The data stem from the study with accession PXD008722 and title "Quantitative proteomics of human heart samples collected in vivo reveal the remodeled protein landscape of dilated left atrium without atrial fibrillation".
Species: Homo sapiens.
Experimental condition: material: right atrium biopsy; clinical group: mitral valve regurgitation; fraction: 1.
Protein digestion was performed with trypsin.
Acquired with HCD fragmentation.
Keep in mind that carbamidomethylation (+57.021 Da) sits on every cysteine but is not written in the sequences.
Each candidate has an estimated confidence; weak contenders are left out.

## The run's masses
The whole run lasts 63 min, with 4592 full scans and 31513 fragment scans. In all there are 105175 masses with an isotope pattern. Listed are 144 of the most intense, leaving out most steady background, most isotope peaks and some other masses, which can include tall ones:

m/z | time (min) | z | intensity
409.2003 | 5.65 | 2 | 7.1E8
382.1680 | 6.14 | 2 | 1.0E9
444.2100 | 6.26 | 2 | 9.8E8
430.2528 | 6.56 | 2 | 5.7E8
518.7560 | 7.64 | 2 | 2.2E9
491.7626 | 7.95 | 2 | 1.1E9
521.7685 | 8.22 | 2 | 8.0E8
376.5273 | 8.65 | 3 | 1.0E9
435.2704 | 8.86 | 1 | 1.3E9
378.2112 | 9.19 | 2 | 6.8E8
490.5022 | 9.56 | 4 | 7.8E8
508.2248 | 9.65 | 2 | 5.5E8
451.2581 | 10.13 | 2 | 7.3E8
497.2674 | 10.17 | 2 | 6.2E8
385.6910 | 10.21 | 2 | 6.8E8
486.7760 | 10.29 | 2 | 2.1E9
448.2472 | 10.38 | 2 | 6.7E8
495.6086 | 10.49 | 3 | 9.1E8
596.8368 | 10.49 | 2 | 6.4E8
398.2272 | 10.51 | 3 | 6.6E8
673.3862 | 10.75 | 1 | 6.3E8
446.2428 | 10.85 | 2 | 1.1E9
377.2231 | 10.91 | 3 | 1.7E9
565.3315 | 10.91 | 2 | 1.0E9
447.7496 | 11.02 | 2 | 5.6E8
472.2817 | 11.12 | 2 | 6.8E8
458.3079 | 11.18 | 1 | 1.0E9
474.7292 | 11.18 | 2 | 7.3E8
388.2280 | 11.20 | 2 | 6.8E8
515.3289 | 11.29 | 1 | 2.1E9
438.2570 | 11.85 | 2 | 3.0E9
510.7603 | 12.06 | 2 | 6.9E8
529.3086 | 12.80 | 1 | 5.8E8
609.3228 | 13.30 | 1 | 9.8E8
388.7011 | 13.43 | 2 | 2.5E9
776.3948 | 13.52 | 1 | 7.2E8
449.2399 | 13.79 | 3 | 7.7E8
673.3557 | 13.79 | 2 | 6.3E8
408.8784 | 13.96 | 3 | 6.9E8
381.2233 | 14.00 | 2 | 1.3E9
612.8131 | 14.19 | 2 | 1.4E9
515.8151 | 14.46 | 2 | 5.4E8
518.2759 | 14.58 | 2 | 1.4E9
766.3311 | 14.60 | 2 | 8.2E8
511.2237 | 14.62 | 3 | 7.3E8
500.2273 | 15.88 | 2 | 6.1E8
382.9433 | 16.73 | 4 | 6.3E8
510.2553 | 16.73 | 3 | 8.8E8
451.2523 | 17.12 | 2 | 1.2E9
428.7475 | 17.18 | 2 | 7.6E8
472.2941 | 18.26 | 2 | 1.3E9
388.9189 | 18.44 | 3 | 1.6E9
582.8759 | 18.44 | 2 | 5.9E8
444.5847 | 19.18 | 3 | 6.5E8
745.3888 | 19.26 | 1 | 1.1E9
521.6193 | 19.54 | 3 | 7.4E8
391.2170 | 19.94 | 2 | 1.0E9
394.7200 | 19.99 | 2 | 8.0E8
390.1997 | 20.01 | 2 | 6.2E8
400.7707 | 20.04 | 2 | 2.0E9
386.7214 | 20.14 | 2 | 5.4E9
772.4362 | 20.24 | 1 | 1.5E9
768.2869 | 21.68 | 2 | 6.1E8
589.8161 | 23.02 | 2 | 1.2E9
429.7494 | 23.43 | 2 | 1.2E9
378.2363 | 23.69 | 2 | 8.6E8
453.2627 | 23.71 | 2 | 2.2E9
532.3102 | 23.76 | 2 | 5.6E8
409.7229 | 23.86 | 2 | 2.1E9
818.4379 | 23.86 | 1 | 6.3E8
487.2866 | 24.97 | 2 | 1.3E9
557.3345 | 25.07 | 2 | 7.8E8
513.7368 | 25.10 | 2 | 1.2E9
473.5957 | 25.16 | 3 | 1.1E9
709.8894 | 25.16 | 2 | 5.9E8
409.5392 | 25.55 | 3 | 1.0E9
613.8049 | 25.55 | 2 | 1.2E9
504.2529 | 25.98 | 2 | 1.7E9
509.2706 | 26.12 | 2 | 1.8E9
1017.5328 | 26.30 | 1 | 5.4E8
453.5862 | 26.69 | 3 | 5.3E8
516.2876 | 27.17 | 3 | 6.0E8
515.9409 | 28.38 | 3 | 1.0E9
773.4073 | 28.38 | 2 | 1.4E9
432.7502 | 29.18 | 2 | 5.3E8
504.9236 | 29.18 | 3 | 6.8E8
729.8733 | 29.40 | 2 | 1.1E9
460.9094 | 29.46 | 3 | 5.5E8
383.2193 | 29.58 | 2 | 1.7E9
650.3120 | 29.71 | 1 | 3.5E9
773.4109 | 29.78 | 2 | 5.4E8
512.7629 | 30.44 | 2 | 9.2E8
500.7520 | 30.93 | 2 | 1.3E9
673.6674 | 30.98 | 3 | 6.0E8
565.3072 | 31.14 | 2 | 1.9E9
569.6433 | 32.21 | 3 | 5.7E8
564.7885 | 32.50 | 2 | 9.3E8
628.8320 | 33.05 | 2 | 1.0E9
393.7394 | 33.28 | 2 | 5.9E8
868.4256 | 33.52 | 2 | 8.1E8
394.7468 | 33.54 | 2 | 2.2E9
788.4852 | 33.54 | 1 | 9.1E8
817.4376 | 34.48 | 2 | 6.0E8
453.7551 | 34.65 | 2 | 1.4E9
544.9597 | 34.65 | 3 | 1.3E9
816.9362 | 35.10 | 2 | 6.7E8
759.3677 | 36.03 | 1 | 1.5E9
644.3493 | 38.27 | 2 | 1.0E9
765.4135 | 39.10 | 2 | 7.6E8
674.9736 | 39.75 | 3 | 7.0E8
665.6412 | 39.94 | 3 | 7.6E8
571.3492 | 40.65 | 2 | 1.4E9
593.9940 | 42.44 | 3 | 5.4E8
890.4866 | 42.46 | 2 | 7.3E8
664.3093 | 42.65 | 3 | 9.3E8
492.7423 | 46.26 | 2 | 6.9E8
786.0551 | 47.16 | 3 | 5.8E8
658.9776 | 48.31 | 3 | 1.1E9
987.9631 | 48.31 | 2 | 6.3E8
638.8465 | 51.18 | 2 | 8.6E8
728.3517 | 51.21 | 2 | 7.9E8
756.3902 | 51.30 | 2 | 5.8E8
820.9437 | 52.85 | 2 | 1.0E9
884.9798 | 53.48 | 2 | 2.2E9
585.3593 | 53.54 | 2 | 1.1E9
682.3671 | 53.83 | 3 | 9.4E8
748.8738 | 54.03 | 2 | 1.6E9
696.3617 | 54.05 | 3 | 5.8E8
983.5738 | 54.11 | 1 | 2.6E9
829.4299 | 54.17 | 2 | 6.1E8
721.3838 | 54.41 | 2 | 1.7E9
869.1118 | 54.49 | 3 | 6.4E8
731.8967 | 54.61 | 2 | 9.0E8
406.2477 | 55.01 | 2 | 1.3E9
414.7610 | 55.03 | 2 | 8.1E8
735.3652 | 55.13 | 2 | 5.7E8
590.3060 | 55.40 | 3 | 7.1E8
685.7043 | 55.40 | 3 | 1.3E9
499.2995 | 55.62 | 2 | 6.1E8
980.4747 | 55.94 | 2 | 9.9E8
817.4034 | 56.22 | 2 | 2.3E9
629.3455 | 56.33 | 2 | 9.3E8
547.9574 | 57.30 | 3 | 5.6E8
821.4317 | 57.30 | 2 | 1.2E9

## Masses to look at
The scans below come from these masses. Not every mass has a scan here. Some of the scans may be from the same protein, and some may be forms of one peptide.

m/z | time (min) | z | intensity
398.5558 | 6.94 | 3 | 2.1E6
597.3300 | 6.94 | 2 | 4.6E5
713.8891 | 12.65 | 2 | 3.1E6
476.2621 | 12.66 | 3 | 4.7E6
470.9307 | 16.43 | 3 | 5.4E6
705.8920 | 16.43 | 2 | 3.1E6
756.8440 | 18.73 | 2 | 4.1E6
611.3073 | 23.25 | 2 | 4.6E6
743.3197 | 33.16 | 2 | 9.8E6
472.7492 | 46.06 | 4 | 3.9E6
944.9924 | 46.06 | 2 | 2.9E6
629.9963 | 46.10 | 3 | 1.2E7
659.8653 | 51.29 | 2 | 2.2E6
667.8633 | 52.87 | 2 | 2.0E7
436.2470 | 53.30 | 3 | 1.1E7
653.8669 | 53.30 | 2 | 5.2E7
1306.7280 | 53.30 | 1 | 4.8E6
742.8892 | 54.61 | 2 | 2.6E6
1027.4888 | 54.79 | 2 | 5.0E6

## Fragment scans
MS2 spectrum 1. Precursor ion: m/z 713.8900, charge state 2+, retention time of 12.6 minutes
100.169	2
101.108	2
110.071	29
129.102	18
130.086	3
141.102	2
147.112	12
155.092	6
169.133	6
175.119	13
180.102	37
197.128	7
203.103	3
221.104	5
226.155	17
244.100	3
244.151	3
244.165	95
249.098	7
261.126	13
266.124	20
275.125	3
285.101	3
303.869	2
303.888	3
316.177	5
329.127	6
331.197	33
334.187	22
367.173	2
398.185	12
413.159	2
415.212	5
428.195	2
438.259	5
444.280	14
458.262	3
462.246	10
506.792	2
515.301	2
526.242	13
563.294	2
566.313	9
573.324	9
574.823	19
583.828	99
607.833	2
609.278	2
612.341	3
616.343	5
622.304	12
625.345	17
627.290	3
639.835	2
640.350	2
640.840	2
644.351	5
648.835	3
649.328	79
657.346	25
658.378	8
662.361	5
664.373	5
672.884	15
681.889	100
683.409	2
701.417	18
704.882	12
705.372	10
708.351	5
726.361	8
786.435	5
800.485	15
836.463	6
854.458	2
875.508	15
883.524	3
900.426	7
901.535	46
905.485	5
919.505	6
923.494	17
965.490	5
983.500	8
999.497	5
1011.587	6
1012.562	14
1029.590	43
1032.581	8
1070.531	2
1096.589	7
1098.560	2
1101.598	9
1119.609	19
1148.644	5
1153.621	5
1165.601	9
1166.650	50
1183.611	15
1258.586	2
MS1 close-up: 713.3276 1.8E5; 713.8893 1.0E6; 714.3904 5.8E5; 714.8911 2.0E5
Peak assignments: 147.11 [y1], 244.17 [y2], 331.20 [y3], 444.28 [y4], 573.32 [y5], 701.42 [y6], 800.49 [y7], 901.54 [y8], 1029.59 [y9], 515.30 [y9++], 1166.65 [y10], 583.83 [y10++], 657.35 [y11++], 261.13 [b2], 398.19 [b3], 526.24 [b4], 627.29 [b5], 726.36 [b6], 854.46 [b7], 983.50 [b8], 1096.59 [b9], 1183.61 [b10], 640.84 [b11++], 129.10 [y1-H2O], 130.09 [y1-NH3], 226.16 [y2-H2O], 683.41 [y6-H2O], 883.52 [y8-H2O], 1011.59 [y9-H2O], 1012.56 [y9-NH3], 506.79 [y9-NH3++], 1148.64 [y10-H2O], 574.82 [y10-H2O++], 625.35 [y11-CH4SO++], 648.84 [y11-NH3++], 197.13 [b2-CH4SO], 334.19 [b3-CH4SO], 462.25 [b4-CH4SO], 563.29 [b5-CH4SO], 609.28 [b5-H2O], 662.36 [b6-CH4SO], 708.35 [b6-H2O], 965.49 [b8-H2O], 1032.58 [b9-CH4SO], 1119.61 [b10-CH4SO], 1165.60 [b10-H2O], 681.89 [p-CH4SO++], 704.88 [p-H2O++], 705.37 [p-NH3++], 266.12 [internal HQ], 285.10 [internal M(ox)H], 367.17 [internal HQT], 413.16 [internal M(ox)HQ], 458.26 [internal TVKE], 101.11 [Imm-K], 110.07 [Imm-H]
Candidate: IM(ox)HQTVKELSPK (prob. 99%)

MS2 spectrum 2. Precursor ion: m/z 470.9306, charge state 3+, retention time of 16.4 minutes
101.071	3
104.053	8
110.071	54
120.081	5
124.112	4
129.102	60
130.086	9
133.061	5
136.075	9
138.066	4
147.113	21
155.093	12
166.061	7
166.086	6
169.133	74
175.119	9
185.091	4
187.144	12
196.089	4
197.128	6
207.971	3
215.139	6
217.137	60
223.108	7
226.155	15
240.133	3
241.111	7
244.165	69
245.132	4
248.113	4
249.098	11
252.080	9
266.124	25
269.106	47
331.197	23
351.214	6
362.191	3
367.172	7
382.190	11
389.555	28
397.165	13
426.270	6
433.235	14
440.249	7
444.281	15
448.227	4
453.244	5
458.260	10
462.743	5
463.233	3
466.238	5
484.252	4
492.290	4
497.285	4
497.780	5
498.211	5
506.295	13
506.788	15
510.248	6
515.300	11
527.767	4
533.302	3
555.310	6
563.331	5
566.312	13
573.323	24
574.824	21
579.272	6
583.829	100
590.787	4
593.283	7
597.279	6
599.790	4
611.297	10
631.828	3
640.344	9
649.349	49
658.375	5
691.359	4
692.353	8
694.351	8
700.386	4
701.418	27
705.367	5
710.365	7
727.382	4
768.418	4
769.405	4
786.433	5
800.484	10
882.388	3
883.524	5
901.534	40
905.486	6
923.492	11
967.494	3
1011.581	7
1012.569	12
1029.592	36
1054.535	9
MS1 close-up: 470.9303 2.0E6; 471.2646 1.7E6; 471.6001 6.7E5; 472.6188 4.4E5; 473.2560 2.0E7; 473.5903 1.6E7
Relative to scan 1, this peptide measures about 16.00 Da lighter. Shared peaks include that scan's y4, y5, y6, y7, y8, y9, y9++ and y10++. Shifted by that mass: that scan's b2 to 245.13, b3 to 382.19, b4 to 510.25, b5 to 611.30, b6 to 710.37.
Peak assignments: 147.11 [y1], 244.17 [y2], 331.20 [y3], 444.28 [y4], 573.32 [y5], 701.42 [y6], 351.21 [y6++], 800.48 [y7], 901.53 [y8], 1029.59 [y9], 515.30 [y9++], 583.83 [y10++], 389.56 [y10+++], 649.35 [y11++], 433.24 [y11+++], 245.13 [b2], 382.19 [b3], 510.25 [b4], 611.30 [b5], 710.37 [b6], 967.49 [b8], 484.25 [b8++], 129.10 [y1-H2O], 130.09 [y1-NH3], 226.16 [y2-H2O], 426.27 [y4-H2O], 555.31 [y5-H2O], 883.52 [y8-H2O], 1011.58 [y9-H2O], 1012.57 [y9-NH3], 506.30 [y9-H2O++], 506.79 [y9-NH3++], 574.82 [y10-H2O++], 640.34 [y11-H2O++], 593.28 [b5-H2O], 692.35 [b6-H2O], 217.14 [a2], 185.09 [internal SP], 241.11 [internal MH-CO], 266.12 [internal HQ], 269.11 [internal MH], 367.17 [internal HQT], 397.17 [internal MHQ], 458.26 [internal TVKE], 466.24 [internal HQTV], 498.21 [internal MHQT], 101.07 [Imm-Q], 104.05 [Imm-M], 110.07 [Imm-H]
Candidate: IMHQTVKELSPK (prob. 99%)

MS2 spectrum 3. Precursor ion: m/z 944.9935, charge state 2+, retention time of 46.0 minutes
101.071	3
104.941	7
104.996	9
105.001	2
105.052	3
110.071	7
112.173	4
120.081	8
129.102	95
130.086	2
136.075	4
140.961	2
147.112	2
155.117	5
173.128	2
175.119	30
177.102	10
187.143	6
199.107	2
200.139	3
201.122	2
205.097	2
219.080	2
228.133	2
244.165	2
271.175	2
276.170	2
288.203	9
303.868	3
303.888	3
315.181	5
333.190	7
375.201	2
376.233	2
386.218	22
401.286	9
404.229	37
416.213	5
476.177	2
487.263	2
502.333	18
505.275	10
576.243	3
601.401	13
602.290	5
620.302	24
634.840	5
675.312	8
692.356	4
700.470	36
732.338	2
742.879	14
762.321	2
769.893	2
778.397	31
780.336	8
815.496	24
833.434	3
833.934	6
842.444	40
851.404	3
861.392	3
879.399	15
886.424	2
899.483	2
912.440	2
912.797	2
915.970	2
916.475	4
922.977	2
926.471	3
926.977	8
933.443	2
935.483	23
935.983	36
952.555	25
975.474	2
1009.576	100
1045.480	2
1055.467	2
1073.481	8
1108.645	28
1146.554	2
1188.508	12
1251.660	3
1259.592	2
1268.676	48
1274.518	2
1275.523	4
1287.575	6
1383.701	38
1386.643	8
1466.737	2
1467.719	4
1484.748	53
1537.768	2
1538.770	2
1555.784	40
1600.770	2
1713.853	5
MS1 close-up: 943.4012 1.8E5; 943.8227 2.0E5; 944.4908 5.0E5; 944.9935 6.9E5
Peak assignments: 175.12 [y1], 288.20 [y2], 401.29 [y3], 502.33 [y4], 601.40 [y5], 700.47 [y6], 815.50 [y7], 952.56 [y8], 1009.58 [y9], 1108.65 [y10], 1268.68 [y11], 634.84 [y11++], 1383.70 [y12], 692.36 [y12++], 1484.75 [y13], 742.88 [y13++], 1555.78 [y14], 778.40 [y14++], 842.44 [y15++], 915.97 [y16++], 205.10 [b2], 333.19 [b3], 404.23 [b4], 505.28 [b5], 620.30 [b6], 780.34 [b7], 879.40 [b8], 1073.48 [b10], 1188.51 [b11], 1287.58 [b12], 1386.64 [b13], 1600.77 [b15], 1713.85 [b16], 271.18 [y2-NH3], 1466.74 [y13-H2O], 1467.72 [y13-NH3], 1537.77 [y14-H2O], 1538.77 [y14-NH3], 833.43 [y15-H2O++], 833.93 [y15-NH3++], 315.18 [b3-H2O], 386.22 [b4-H2O], 487.26 [b5-H2O], 602.29 [b6-H2O], 762.32 [b7-H2O], 861.39 [b8-H2O], 1055.47 [b10-H2O], 177.10 [a2], 376.23 [a4], 851.40 [a8], 1045.48 [a10], 935.48 [p-H2O++], 935.98 [p-NH3++], 173.13 [internal VT-CO], 200.14 [internal KA], 201.12 [internal VT], 276.17 [internal FK], 416.21 [internal KATD], 476.18 [internal TDCV], 110.07 [Imm-H], 120.08 [Imm-F], 916.48 [y16++ isotope]
Candidate: GFKATDCVGHDVVTLLR with an M+1 precursor (prob. 99%)

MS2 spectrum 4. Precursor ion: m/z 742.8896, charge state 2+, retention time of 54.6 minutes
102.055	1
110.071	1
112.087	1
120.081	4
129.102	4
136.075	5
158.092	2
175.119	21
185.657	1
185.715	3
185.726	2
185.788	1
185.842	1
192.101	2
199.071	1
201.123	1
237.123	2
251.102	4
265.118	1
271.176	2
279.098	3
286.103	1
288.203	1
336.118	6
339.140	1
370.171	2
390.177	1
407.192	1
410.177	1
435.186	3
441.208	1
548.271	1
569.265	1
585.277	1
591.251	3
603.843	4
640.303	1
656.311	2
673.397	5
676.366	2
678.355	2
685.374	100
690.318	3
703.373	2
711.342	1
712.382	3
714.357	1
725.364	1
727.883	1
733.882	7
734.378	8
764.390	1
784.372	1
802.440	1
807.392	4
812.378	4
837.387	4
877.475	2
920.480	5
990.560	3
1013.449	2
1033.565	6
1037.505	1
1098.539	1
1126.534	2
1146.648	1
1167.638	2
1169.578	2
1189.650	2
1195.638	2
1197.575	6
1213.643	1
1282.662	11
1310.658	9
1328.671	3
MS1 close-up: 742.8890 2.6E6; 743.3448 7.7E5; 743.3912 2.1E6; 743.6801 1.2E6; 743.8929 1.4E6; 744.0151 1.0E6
Peak assignments: 175.12 [y1], 288.20 [y2], 673.40 [y7], 603.84 [y12++], 685.37 [y13++], 279.10 [b2], 336.12 [b3], 435.19 [b4], 548.27 [b5], 812.38 [b7], 1013.45 [b10], 1126.53 [b11], 1197.58 [b12], 1310.66 [b13], 158.09 [y1-NH3], 271.18 [y2-NH3], 807.39 [y8-NH3], 920.48 [y9-NH3], 1033.57 [y10-NH3], 1189.65 [y12-NH3], 676.37 [y13-H2O++], 251.10 [a2], 407.19 [a4], 1098.54 [a11], 1169.58 [a12], 1282.66 [a13], 733.88 [p-H2O++], 734.38 [p-NH3++], 265.12 [internal LE(na)], 112.09 [Imm-R-NH3], 136.08 [Imm-Y]
Candidate: DYGVLLEGSGLALR and a sodium ion in place of a proton (+21.982 Da), position not fixed by the fragments (prob. 90%)

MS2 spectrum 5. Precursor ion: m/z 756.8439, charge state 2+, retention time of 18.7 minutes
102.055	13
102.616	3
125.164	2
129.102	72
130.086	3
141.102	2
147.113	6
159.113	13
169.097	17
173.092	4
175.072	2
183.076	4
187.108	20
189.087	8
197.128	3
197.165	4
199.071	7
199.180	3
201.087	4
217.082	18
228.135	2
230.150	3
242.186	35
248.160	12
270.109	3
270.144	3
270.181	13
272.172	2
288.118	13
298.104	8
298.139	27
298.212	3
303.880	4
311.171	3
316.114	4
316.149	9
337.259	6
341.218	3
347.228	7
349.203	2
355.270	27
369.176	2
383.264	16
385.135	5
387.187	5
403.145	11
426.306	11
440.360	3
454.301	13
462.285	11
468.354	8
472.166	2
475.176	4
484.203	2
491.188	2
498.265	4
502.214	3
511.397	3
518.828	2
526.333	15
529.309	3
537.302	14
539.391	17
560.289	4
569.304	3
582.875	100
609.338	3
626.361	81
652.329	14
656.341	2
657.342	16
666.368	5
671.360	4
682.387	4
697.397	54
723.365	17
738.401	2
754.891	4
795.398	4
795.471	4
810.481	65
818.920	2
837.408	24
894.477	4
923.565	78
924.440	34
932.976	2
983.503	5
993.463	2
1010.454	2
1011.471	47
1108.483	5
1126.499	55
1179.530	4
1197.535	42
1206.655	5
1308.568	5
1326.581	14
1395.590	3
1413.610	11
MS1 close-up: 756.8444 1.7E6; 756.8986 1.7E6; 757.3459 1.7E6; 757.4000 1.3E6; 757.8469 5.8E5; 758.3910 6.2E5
Peak assignments: 147.11 [y1], 248.16 [y2], 347.23 [y3], 537.30 [y4], 652.33 [y5], 723.37 [y6], 837.41 [y7], 924.44 [y8], 1011.47 [y9], 1126.50 [y10], 1197.54 [y11], 1326.58 [y12], 1413.61 [y13], 187.11 [b2], 316.15 [b3], 387.19 [b4], 502.21 [b5], 129.10 [y1-H2O], 130.09 [y1-NH3], 230.15 [y2-H2O], 993.46 [y9-H2O], 1108.48 [y10-H2O], 1179.53 [y11-H2O], 1308.57 [y12-H2O], 1395.59 [y13-H2O], 169.10 [b2-H2O], 298.14 [b3-H2O], 369.18 [b4-H2O], 484.20 [b5-H2O], 159.11 [a2], 270.11 [internal SEA-H2O], 288.12 [internal SEA], 298.10 [internal EAD-H2O], 316.11 [internal EAD], 403.15 [internal SEAD], 491.19 [internal NADW(kyn)], 102.06 [Imm-E]
Candidate: VSEADSSNADW(kyn)VTK (prob. 90%)

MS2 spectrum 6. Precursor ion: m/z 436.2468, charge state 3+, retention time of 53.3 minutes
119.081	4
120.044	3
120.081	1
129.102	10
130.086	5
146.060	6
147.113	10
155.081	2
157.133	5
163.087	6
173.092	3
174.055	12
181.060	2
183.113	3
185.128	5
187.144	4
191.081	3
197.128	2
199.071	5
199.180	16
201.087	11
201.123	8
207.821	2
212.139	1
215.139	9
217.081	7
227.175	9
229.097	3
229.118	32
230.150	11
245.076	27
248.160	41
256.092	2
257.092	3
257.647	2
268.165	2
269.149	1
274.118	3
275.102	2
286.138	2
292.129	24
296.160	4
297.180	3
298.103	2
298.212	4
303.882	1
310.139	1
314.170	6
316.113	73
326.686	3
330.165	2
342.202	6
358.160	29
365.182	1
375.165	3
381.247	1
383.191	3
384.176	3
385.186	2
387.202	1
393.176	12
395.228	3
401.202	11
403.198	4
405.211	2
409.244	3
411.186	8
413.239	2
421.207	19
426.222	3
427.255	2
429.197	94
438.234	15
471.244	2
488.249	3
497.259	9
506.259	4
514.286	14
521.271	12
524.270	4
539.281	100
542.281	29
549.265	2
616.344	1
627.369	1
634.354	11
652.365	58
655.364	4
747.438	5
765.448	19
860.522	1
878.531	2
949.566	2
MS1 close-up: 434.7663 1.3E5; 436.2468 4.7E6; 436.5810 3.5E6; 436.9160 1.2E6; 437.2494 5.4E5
Peak assignments: 147.11 [y1], 248.16 [y2], 438.23 [y3], 539.28 [y4], 652.37 [y5], 326.69 [y5++], 765.45 [y6], 878.53 [y7], 949.57 [y8], 229.12 [b2], 358.16 [b3], 429.20 [b4], 542.28 [b5], 655.36 [b6], 129.10 [y1-H2O], 130.09 [y1-NH3], 230.15 [y2-H2O], 421.21 [y3-NH3], 521.27 [y4-H2O], 634.35 [y5-H2O], 747.44 [y6-H2O], 860.52 [y7-H2O], 411.19 [b4-H2O], 524.27 [b5-H2O], 201.12 [a2], 330.17 [a3], 401.20 [a4], 514.29 [a5], 627.37 [a6], 157.13 [internal AI-CO], 173.09 [internal EA-CO], 185.13 [internal AI], 187.14 [internal IT-CO], 197.13 [internal IT-H2O], 199.18 [internal IL-CO], 201.09 [internal EA], 215.14 [internal IT], 217.08 [internal DE-CO], 227.18 [internal IL], 245.08 [internal DE], 274.12 [internal TW(kyn)-H2O], 292.13 [internal TW(kyn)], 296.16 [internal EAI-H2O], 298.10 [internal DEA-H2O], 298.21 [internal AIL], 314.17 [internal EAI], 316.11 [internal DEA], 375.17 [internal TW(kyn)T-H2O], 387.20 [internal ITW(kyn)-H2O], 393.18 [internal TW(kyn)T], 405.21 [internal ITW(kyn)], 427.26 [internal EAIL], 506.26 [internal ITW(kyn)T]
Candidate: IDEAILITW(kyn)TK (prob. 90%)

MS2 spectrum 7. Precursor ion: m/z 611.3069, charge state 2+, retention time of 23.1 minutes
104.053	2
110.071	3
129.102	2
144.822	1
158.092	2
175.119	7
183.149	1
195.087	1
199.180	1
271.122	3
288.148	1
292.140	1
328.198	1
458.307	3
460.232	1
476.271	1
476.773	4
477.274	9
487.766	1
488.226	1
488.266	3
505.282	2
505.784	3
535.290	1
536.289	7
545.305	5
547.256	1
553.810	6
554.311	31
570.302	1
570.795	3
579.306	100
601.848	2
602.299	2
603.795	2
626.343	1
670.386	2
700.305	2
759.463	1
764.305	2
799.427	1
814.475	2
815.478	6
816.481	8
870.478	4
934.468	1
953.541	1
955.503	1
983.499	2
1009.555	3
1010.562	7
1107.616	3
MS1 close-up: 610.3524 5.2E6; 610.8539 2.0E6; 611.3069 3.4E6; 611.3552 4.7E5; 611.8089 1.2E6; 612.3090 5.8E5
Peak assignments: 175.12 [y1], 458.31 [y4], 934.47 [y8], 288.15 [b2], 488.23 [b4], 764.31 [b6], 158.09 [y1-NH3], 328.20 [y3-NH3], 670.39 [y6-CH4SO], 799.43 [y7-CH4SO], 271.12 [b2-NH3], 700.31 [b6-CH4SO], 983.50 [b9-CH4SO], 460.23 [a4], 579.31 [p-CH4SO++], 602.30 [p-H2O++], 104.05 [Imm-M]
Candidate: MRAEM(ox)ELGLR (prob. 90%)

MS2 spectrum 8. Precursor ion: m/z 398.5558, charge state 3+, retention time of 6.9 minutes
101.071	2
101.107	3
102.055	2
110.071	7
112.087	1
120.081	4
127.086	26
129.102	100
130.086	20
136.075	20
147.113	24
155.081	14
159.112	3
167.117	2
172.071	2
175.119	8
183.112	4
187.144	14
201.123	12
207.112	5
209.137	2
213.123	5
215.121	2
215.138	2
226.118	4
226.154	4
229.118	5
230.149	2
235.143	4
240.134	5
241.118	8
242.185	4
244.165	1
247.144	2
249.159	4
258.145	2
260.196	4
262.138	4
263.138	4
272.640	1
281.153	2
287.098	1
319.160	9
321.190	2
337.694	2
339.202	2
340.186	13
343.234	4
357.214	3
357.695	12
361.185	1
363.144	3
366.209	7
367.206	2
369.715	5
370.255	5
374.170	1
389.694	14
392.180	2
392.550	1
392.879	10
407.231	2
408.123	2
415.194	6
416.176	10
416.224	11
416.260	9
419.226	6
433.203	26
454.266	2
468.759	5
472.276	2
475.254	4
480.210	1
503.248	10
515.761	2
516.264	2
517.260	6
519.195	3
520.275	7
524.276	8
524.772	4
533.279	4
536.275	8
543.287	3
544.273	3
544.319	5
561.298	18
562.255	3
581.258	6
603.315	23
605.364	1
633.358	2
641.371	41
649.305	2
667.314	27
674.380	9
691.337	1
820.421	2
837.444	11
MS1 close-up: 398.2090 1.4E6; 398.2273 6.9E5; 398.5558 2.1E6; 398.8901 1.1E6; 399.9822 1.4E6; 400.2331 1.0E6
Peak assignments: 147.11 [y1], 262.14 [y2], 319.16 [y3], 433.20 [y4], 561.30 [y5], 281.15 [y5++], 674.38 [y6], 337.69 [y6++], 837.44 [y7], 419.23 [y7++], 468.76 [y8++], 533.28 [y9++], 258.15 [b2], 357.21 [b3], 520.28 [b4], 633.36 [b5], 524.28 [b9++], 129.10 [y1-H2O], 130.09 [y1-NH3], 415.19 [y4-H2O], 416.18 [y4-NH3], 543.29 [y5-H2O], 544.27 [y5-NH3], 272.64 [y5-NH3++], 820.42 [y7-NH3], 524.77 [y9-NH3++], 240.13 [b2-H2O], 241.12 [b2-NH3], 339.20 [b3-H2O], 340.19 [b3-NH3], 503.25 [b4-NH3], 515.76 [b9-NH3++], 101.11 [a1], 230.15 [a2], 605.36 [a5], 392.55 [p-H2O+++], 392.88 [p-NH3+++], 287.10 [internal NGD], 374.17 [internal EVY-H2O], 392.18 [internal EVY], 102.06 [Imm-E], 136.08 [Imm-Y], 516.26 [b9-NH3++ isotope]
Candidate: KEVYIKNGDK (prob. 99%)

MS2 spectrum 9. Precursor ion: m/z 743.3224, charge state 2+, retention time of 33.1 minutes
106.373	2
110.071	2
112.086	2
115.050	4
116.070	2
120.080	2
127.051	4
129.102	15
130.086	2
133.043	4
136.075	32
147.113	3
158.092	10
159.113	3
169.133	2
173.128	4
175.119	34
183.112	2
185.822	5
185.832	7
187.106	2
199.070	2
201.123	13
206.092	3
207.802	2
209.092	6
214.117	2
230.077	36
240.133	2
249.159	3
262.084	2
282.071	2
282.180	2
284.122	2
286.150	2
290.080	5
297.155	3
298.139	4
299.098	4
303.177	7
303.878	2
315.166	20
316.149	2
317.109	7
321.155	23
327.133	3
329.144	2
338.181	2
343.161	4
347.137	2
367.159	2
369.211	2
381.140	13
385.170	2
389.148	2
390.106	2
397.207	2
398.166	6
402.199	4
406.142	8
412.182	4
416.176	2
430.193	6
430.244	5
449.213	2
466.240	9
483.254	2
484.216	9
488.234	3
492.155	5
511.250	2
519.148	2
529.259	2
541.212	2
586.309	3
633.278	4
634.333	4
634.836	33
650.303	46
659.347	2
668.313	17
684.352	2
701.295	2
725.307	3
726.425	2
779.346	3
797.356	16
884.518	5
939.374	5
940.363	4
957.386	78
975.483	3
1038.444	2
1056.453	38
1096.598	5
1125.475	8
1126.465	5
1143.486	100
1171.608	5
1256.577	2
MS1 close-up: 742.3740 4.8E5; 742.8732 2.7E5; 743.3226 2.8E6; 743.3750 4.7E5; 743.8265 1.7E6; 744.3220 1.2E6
Peak assignments: no assignments
Candidate: unknown

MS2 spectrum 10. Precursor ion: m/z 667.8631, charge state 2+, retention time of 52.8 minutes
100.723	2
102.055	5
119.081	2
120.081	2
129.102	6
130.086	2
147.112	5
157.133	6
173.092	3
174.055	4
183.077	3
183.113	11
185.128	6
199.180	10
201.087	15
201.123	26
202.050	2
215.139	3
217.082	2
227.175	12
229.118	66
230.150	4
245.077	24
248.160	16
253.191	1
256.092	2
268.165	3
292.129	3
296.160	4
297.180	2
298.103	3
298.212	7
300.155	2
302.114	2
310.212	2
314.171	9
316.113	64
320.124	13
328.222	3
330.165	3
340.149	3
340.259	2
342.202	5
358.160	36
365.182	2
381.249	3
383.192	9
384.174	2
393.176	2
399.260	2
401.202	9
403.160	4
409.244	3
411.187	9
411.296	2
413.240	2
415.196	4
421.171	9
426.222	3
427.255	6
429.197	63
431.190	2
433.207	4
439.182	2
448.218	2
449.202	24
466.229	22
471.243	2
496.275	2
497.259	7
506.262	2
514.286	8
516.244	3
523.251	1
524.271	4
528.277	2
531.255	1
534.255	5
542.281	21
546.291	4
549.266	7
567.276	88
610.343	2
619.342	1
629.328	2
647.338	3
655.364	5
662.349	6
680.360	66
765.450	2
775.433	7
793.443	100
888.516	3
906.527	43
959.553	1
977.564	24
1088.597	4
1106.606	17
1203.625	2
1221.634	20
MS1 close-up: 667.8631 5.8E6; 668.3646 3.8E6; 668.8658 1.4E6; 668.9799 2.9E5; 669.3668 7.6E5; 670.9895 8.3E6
Compared with scan 6, the neutral mass is about 27.99 Da heavier. The peaks in common include scan 6's b2, b3, b4, b5, b6, y1 and y2. Moved by the same mass: scan 6's y3 to 466.23, y4 to 567.28, y5 to 680.36, y6 to 793.44, y7 to 906.53.
Peak assignments: 147.11 [y1], 248.16 [y2], 466.23 [y3], 567.28 [y4], 680.36 [y5], 793.44 [y6], 906.53 [y7], 977.56 [y8], 1106.61 [y9], 1221.63 [y10], 229.12 [b2], 358.16 [b3], 429.20 [b4], 542.28 [b5], 655.36 [b6], 129.10 [y1-H2O], 130.09 [y1-NH3], 230.15 [y2-H2O], 448.22 [y3-H2O], 449.20 [y3-NH3], 549.27 [y4-H2O], 662.35 [y5-H2O], 775.43 [y6-H2O], 888.52 [y7-H2O], 959.55 [y8-H2O], 1088.60 [y9-H2O], 1203.63 [y10-H2O], 340.15 [b3-H2O], 411.19 [b4-H2O], 524.27 [b5-H2O], 201.12 [a2], 330.17 [a3], 401.20 [a4], 514.29 [a5], 157.13 [internal AI-CO], 173.09 [internal EA-CO], 183.08 [internal EA-H2O], 185.13 [internal AI], 199.18 [internal IL-CO], 201.09 [internal EA], 215.14 [internal IT], 217.08 [internal DE-CO], 227.18 [internal IL], 245.08 [internal DE], 292.13 [internal TW(diox)-CO], 296.16 [internal EAI-H2O], 298.10 [internal DEA-H2O], 298.21 [internal AIL], 302.11 [internal TW(diox)-H2O], 310.21 [internal LIT-H2O], 314.17 [internal EAI], 316.11 [internal DEA], 320.12 [internal TW(diox)], 328.22 [internal LIT], 340.26 [internal ILI], 403.16 [internal TW(diox)T-H2O], 411.30 [internal AILI], 415.20 [internal ITW(diox)-H2O], 421.17 [internal TW(diox)T], 427.26 [internal EAIL], 433.21 [internal ITW(diox)], 534.26 [internal ITW(diox)T], 546.29 [internal LITW(diox)], 102.06 [Imm-E]
Candidate: IDEAILITW(diox)TK (prob. 90%)

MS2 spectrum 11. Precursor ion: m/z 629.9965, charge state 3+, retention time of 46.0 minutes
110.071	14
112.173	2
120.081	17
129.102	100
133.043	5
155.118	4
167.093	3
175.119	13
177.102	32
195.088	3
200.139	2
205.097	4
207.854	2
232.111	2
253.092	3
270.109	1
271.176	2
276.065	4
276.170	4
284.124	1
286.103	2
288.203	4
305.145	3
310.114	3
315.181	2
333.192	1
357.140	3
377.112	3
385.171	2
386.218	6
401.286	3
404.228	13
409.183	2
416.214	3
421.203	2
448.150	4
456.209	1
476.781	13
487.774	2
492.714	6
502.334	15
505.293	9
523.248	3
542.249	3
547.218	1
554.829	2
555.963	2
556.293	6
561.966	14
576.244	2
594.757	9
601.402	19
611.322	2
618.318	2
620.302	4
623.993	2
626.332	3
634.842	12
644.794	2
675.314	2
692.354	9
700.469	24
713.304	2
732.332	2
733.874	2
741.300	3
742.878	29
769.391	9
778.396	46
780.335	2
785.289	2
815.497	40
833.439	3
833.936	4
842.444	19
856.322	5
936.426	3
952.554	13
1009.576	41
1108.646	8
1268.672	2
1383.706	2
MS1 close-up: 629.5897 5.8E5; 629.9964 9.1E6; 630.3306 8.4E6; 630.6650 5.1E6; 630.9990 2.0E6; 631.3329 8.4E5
Peak assignments: 175.12 [y1], 288.20 [y2], 401.29 [y3], 502.33 [y4], 601.40 [y5], 700.47 [y6], 815.50 [y7], 952.55 [y8], 476.78 [y8++], 1009.58 [y9], 505.29 [y9++], 1108.65 [y10], 554.83 [y10++], 1268.67 [y11], 634.84 [y11++], 1383.71 [y12], 692.35 [y12++], 742.88 [y13++], 778.40 [y14++], 842.44 [y15++], 561.97 [y15+++], 205.10 [b2], 333.19 [b3], 404.23 [b4], 620.30 [b6], 780.34 [b7], 936.43 [b9], 594.76 [b11++], 271.18 [y2-NH3], 626.33 [y11-NH3++], 733.87 [y13-H2O++], 769.39 [y14-H2O++], 833.44 [y15-H2O++], 833.94 [y15-NH3++], 315.18 [b3-H2O], 386.22 [b4-H2O], 177.10 [a2], 623.99 [p-H2O+++], 167.09 [internal GH-CO], 195.09 [internal GH], 200.14 [internal KA], 253.09 [internal HD], 276.07 [internal DC], 276.17 [internal FK], 310.11 [internal GHD], 377.11 [internal TDC], 409.18 [internal VGHD], 416.21 [internal KATD], 448.15 [internal ATDC], 110.07 [Imm-H], 120.08 [Imm-F], 133.04 [Imm-C(cam)]
Candidate: GFKATDCVGHDVVTLLR (prob. 99%)

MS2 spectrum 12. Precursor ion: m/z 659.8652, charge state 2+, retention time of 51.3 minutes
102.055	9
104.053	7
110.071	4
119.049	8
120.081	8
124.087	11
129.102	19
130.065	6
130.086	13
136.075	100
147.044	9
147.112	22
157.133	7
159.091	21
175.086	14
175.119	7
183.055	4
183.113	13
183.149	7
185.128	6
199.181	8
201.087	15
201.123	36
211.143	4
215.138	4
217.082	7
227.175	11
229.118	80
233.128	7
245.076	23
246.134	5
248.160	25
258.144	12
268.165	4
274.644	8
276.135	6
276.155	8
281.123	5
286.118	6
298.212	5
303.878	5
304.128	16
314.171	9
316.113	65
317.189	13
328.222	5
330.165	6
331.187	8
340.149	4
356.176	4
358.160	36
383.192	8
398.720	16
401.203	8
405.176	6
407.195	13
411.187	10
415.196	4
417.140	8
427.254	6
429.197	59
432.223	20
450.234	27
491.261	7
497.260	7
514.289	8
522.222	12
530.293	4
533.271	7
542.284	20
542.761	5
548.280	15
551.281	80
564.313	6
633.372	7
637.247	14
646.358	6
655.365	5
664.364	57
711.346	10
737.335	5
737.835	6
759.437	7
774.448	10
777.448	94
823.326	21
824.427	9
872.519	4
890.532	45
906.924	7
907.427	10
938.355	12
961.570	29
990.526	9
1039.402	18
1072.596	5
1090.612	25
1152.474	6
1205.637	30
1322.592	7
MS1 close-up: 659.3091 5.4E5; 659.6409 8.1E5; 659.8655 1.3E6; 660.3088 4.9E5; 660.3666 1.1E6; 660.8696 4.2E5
Compared with scan 6, this peptide measures about 12.00 Da heavier. The peaks in common include that scan's b2, b3, b4, b5, b6, y1 and y2. Shifted by that mass: scan 6's y3 to 450.23, y4 to 551.28, y5 to 664.36, y6 to 777.45, y7 to 890.53.
Peak assignments: 147.11 [y1], 248.16 [y2], 450.23 [y3], 551.28 [y4], 664.36 [y5], 777.45 [y6], 890.53 [y7], 961.57 [y8], 1090.61 [y9], 1205.64 [y10], 229.12 [b2], 358.16 [b3], 429.20 [b4], 542.28 [b5], 655.37 [b6], 129.10 [y1-H2O], 130.09 [y1-NH3], 432.22 [y3-H2O], 533.27 [y4-H2O], 646.36 [y5-H2O], 759.44 [y6-H2O], 872.52 [y7-H2O], 1072.60 [y9-H2O], 340.15 [b3-H2O], 411.19 [b4-H2O], 201.12 [a2], 330.17 [a3], 401.20 [a4], 514.29 [a5], 157.13 [internal AI-CO], 185.13 [internal AI], 199.18 [internal IL-CO], 201.09 [internal EA], 215.14 [internal IT], 217.08 [internal DE-CO], 227.18 [internal IL], 245.08 [internal DE], 276.14 [internal TW(ox)-CO], 286.12 [internal TW(ox)-H2O], 298.21 [internal AIL], 304.13 [internal TW(ox)], 314.17 [internal EAI], 316.11 [internal DEA], 328.22 [internal LIT], 405.18 [internal TW(ox)T], 427.25 [internal EAIL], 530.29 [internal LITW(ox)], 102.06 [Imm-E], 159.09 [Imm-W]
Candidate: IDEAILITW(ox)TK (prob. 90%)

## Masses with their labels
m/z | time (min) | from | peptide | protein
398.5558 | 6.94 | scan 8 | KEVYIKNGDK | CFB
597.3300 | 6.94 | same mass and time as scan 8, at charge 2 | KEVYIKNGDK | CFB
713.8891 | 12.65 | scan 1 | IM(ox)HQTVKELSPK | HK1
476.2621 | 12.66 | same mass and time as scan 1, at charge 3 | IM(ox)HQTVKELSPK | HK1
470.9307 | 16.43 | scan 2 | IMHQTVKELSPK | HK1
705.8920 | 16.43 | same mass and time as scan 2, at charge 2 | IMHQTVKELSPK | HK1
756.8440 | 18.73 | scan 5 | VSEADSSNADW(kyn)VTK | CFB
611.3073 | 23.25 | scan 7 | MRAEM(ox)ELGLR | HK1
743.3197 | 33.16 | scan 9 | unassigned | -
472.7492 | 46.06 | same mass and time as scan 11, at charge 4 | GFKATDCVGHDVVTLLR | HK1
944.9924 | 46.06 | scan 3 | GFKATDCVGHDVVTLLR with an M+1 precursor | HK1
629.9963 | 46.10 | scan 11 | GFKATDCVGHDVVTLLR | HK1
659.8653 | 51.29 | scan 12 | IDEAILITW(ox)TK | HK1
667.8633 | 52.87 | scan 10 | IDEAILITW(diox)TK | HK1
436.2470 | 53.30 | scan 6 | IDEAILITW(kyn)TK | HK1
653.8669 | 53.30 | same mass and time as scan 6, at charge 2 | IDEAILITW(kyn)TK | HK1
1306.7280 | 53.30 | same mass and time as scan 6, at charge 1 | IDEAILITW(kyn)TK | HK1
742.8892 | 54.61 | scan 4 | DYGVLLEGSGLALR and a sodium ion in place of a proton (+21.982 Da), position not fixed by the fragments | PRDX3
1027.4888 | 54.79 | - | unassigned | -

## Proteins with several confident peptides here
- Scans 1, 2, 3, 6, 7, 10, 11 and 12: 4 peptides of Hexokinase-1 (HK1, P19367). These scans cover residues 163-173, 491-500, 622-638 and 874-885 of its 917 residues.
- Scans 5 and 8: 2 peptides of Complement factor B (CFB, P00751). These scans cover residues 324-337 and 643-652 of its 764 residues.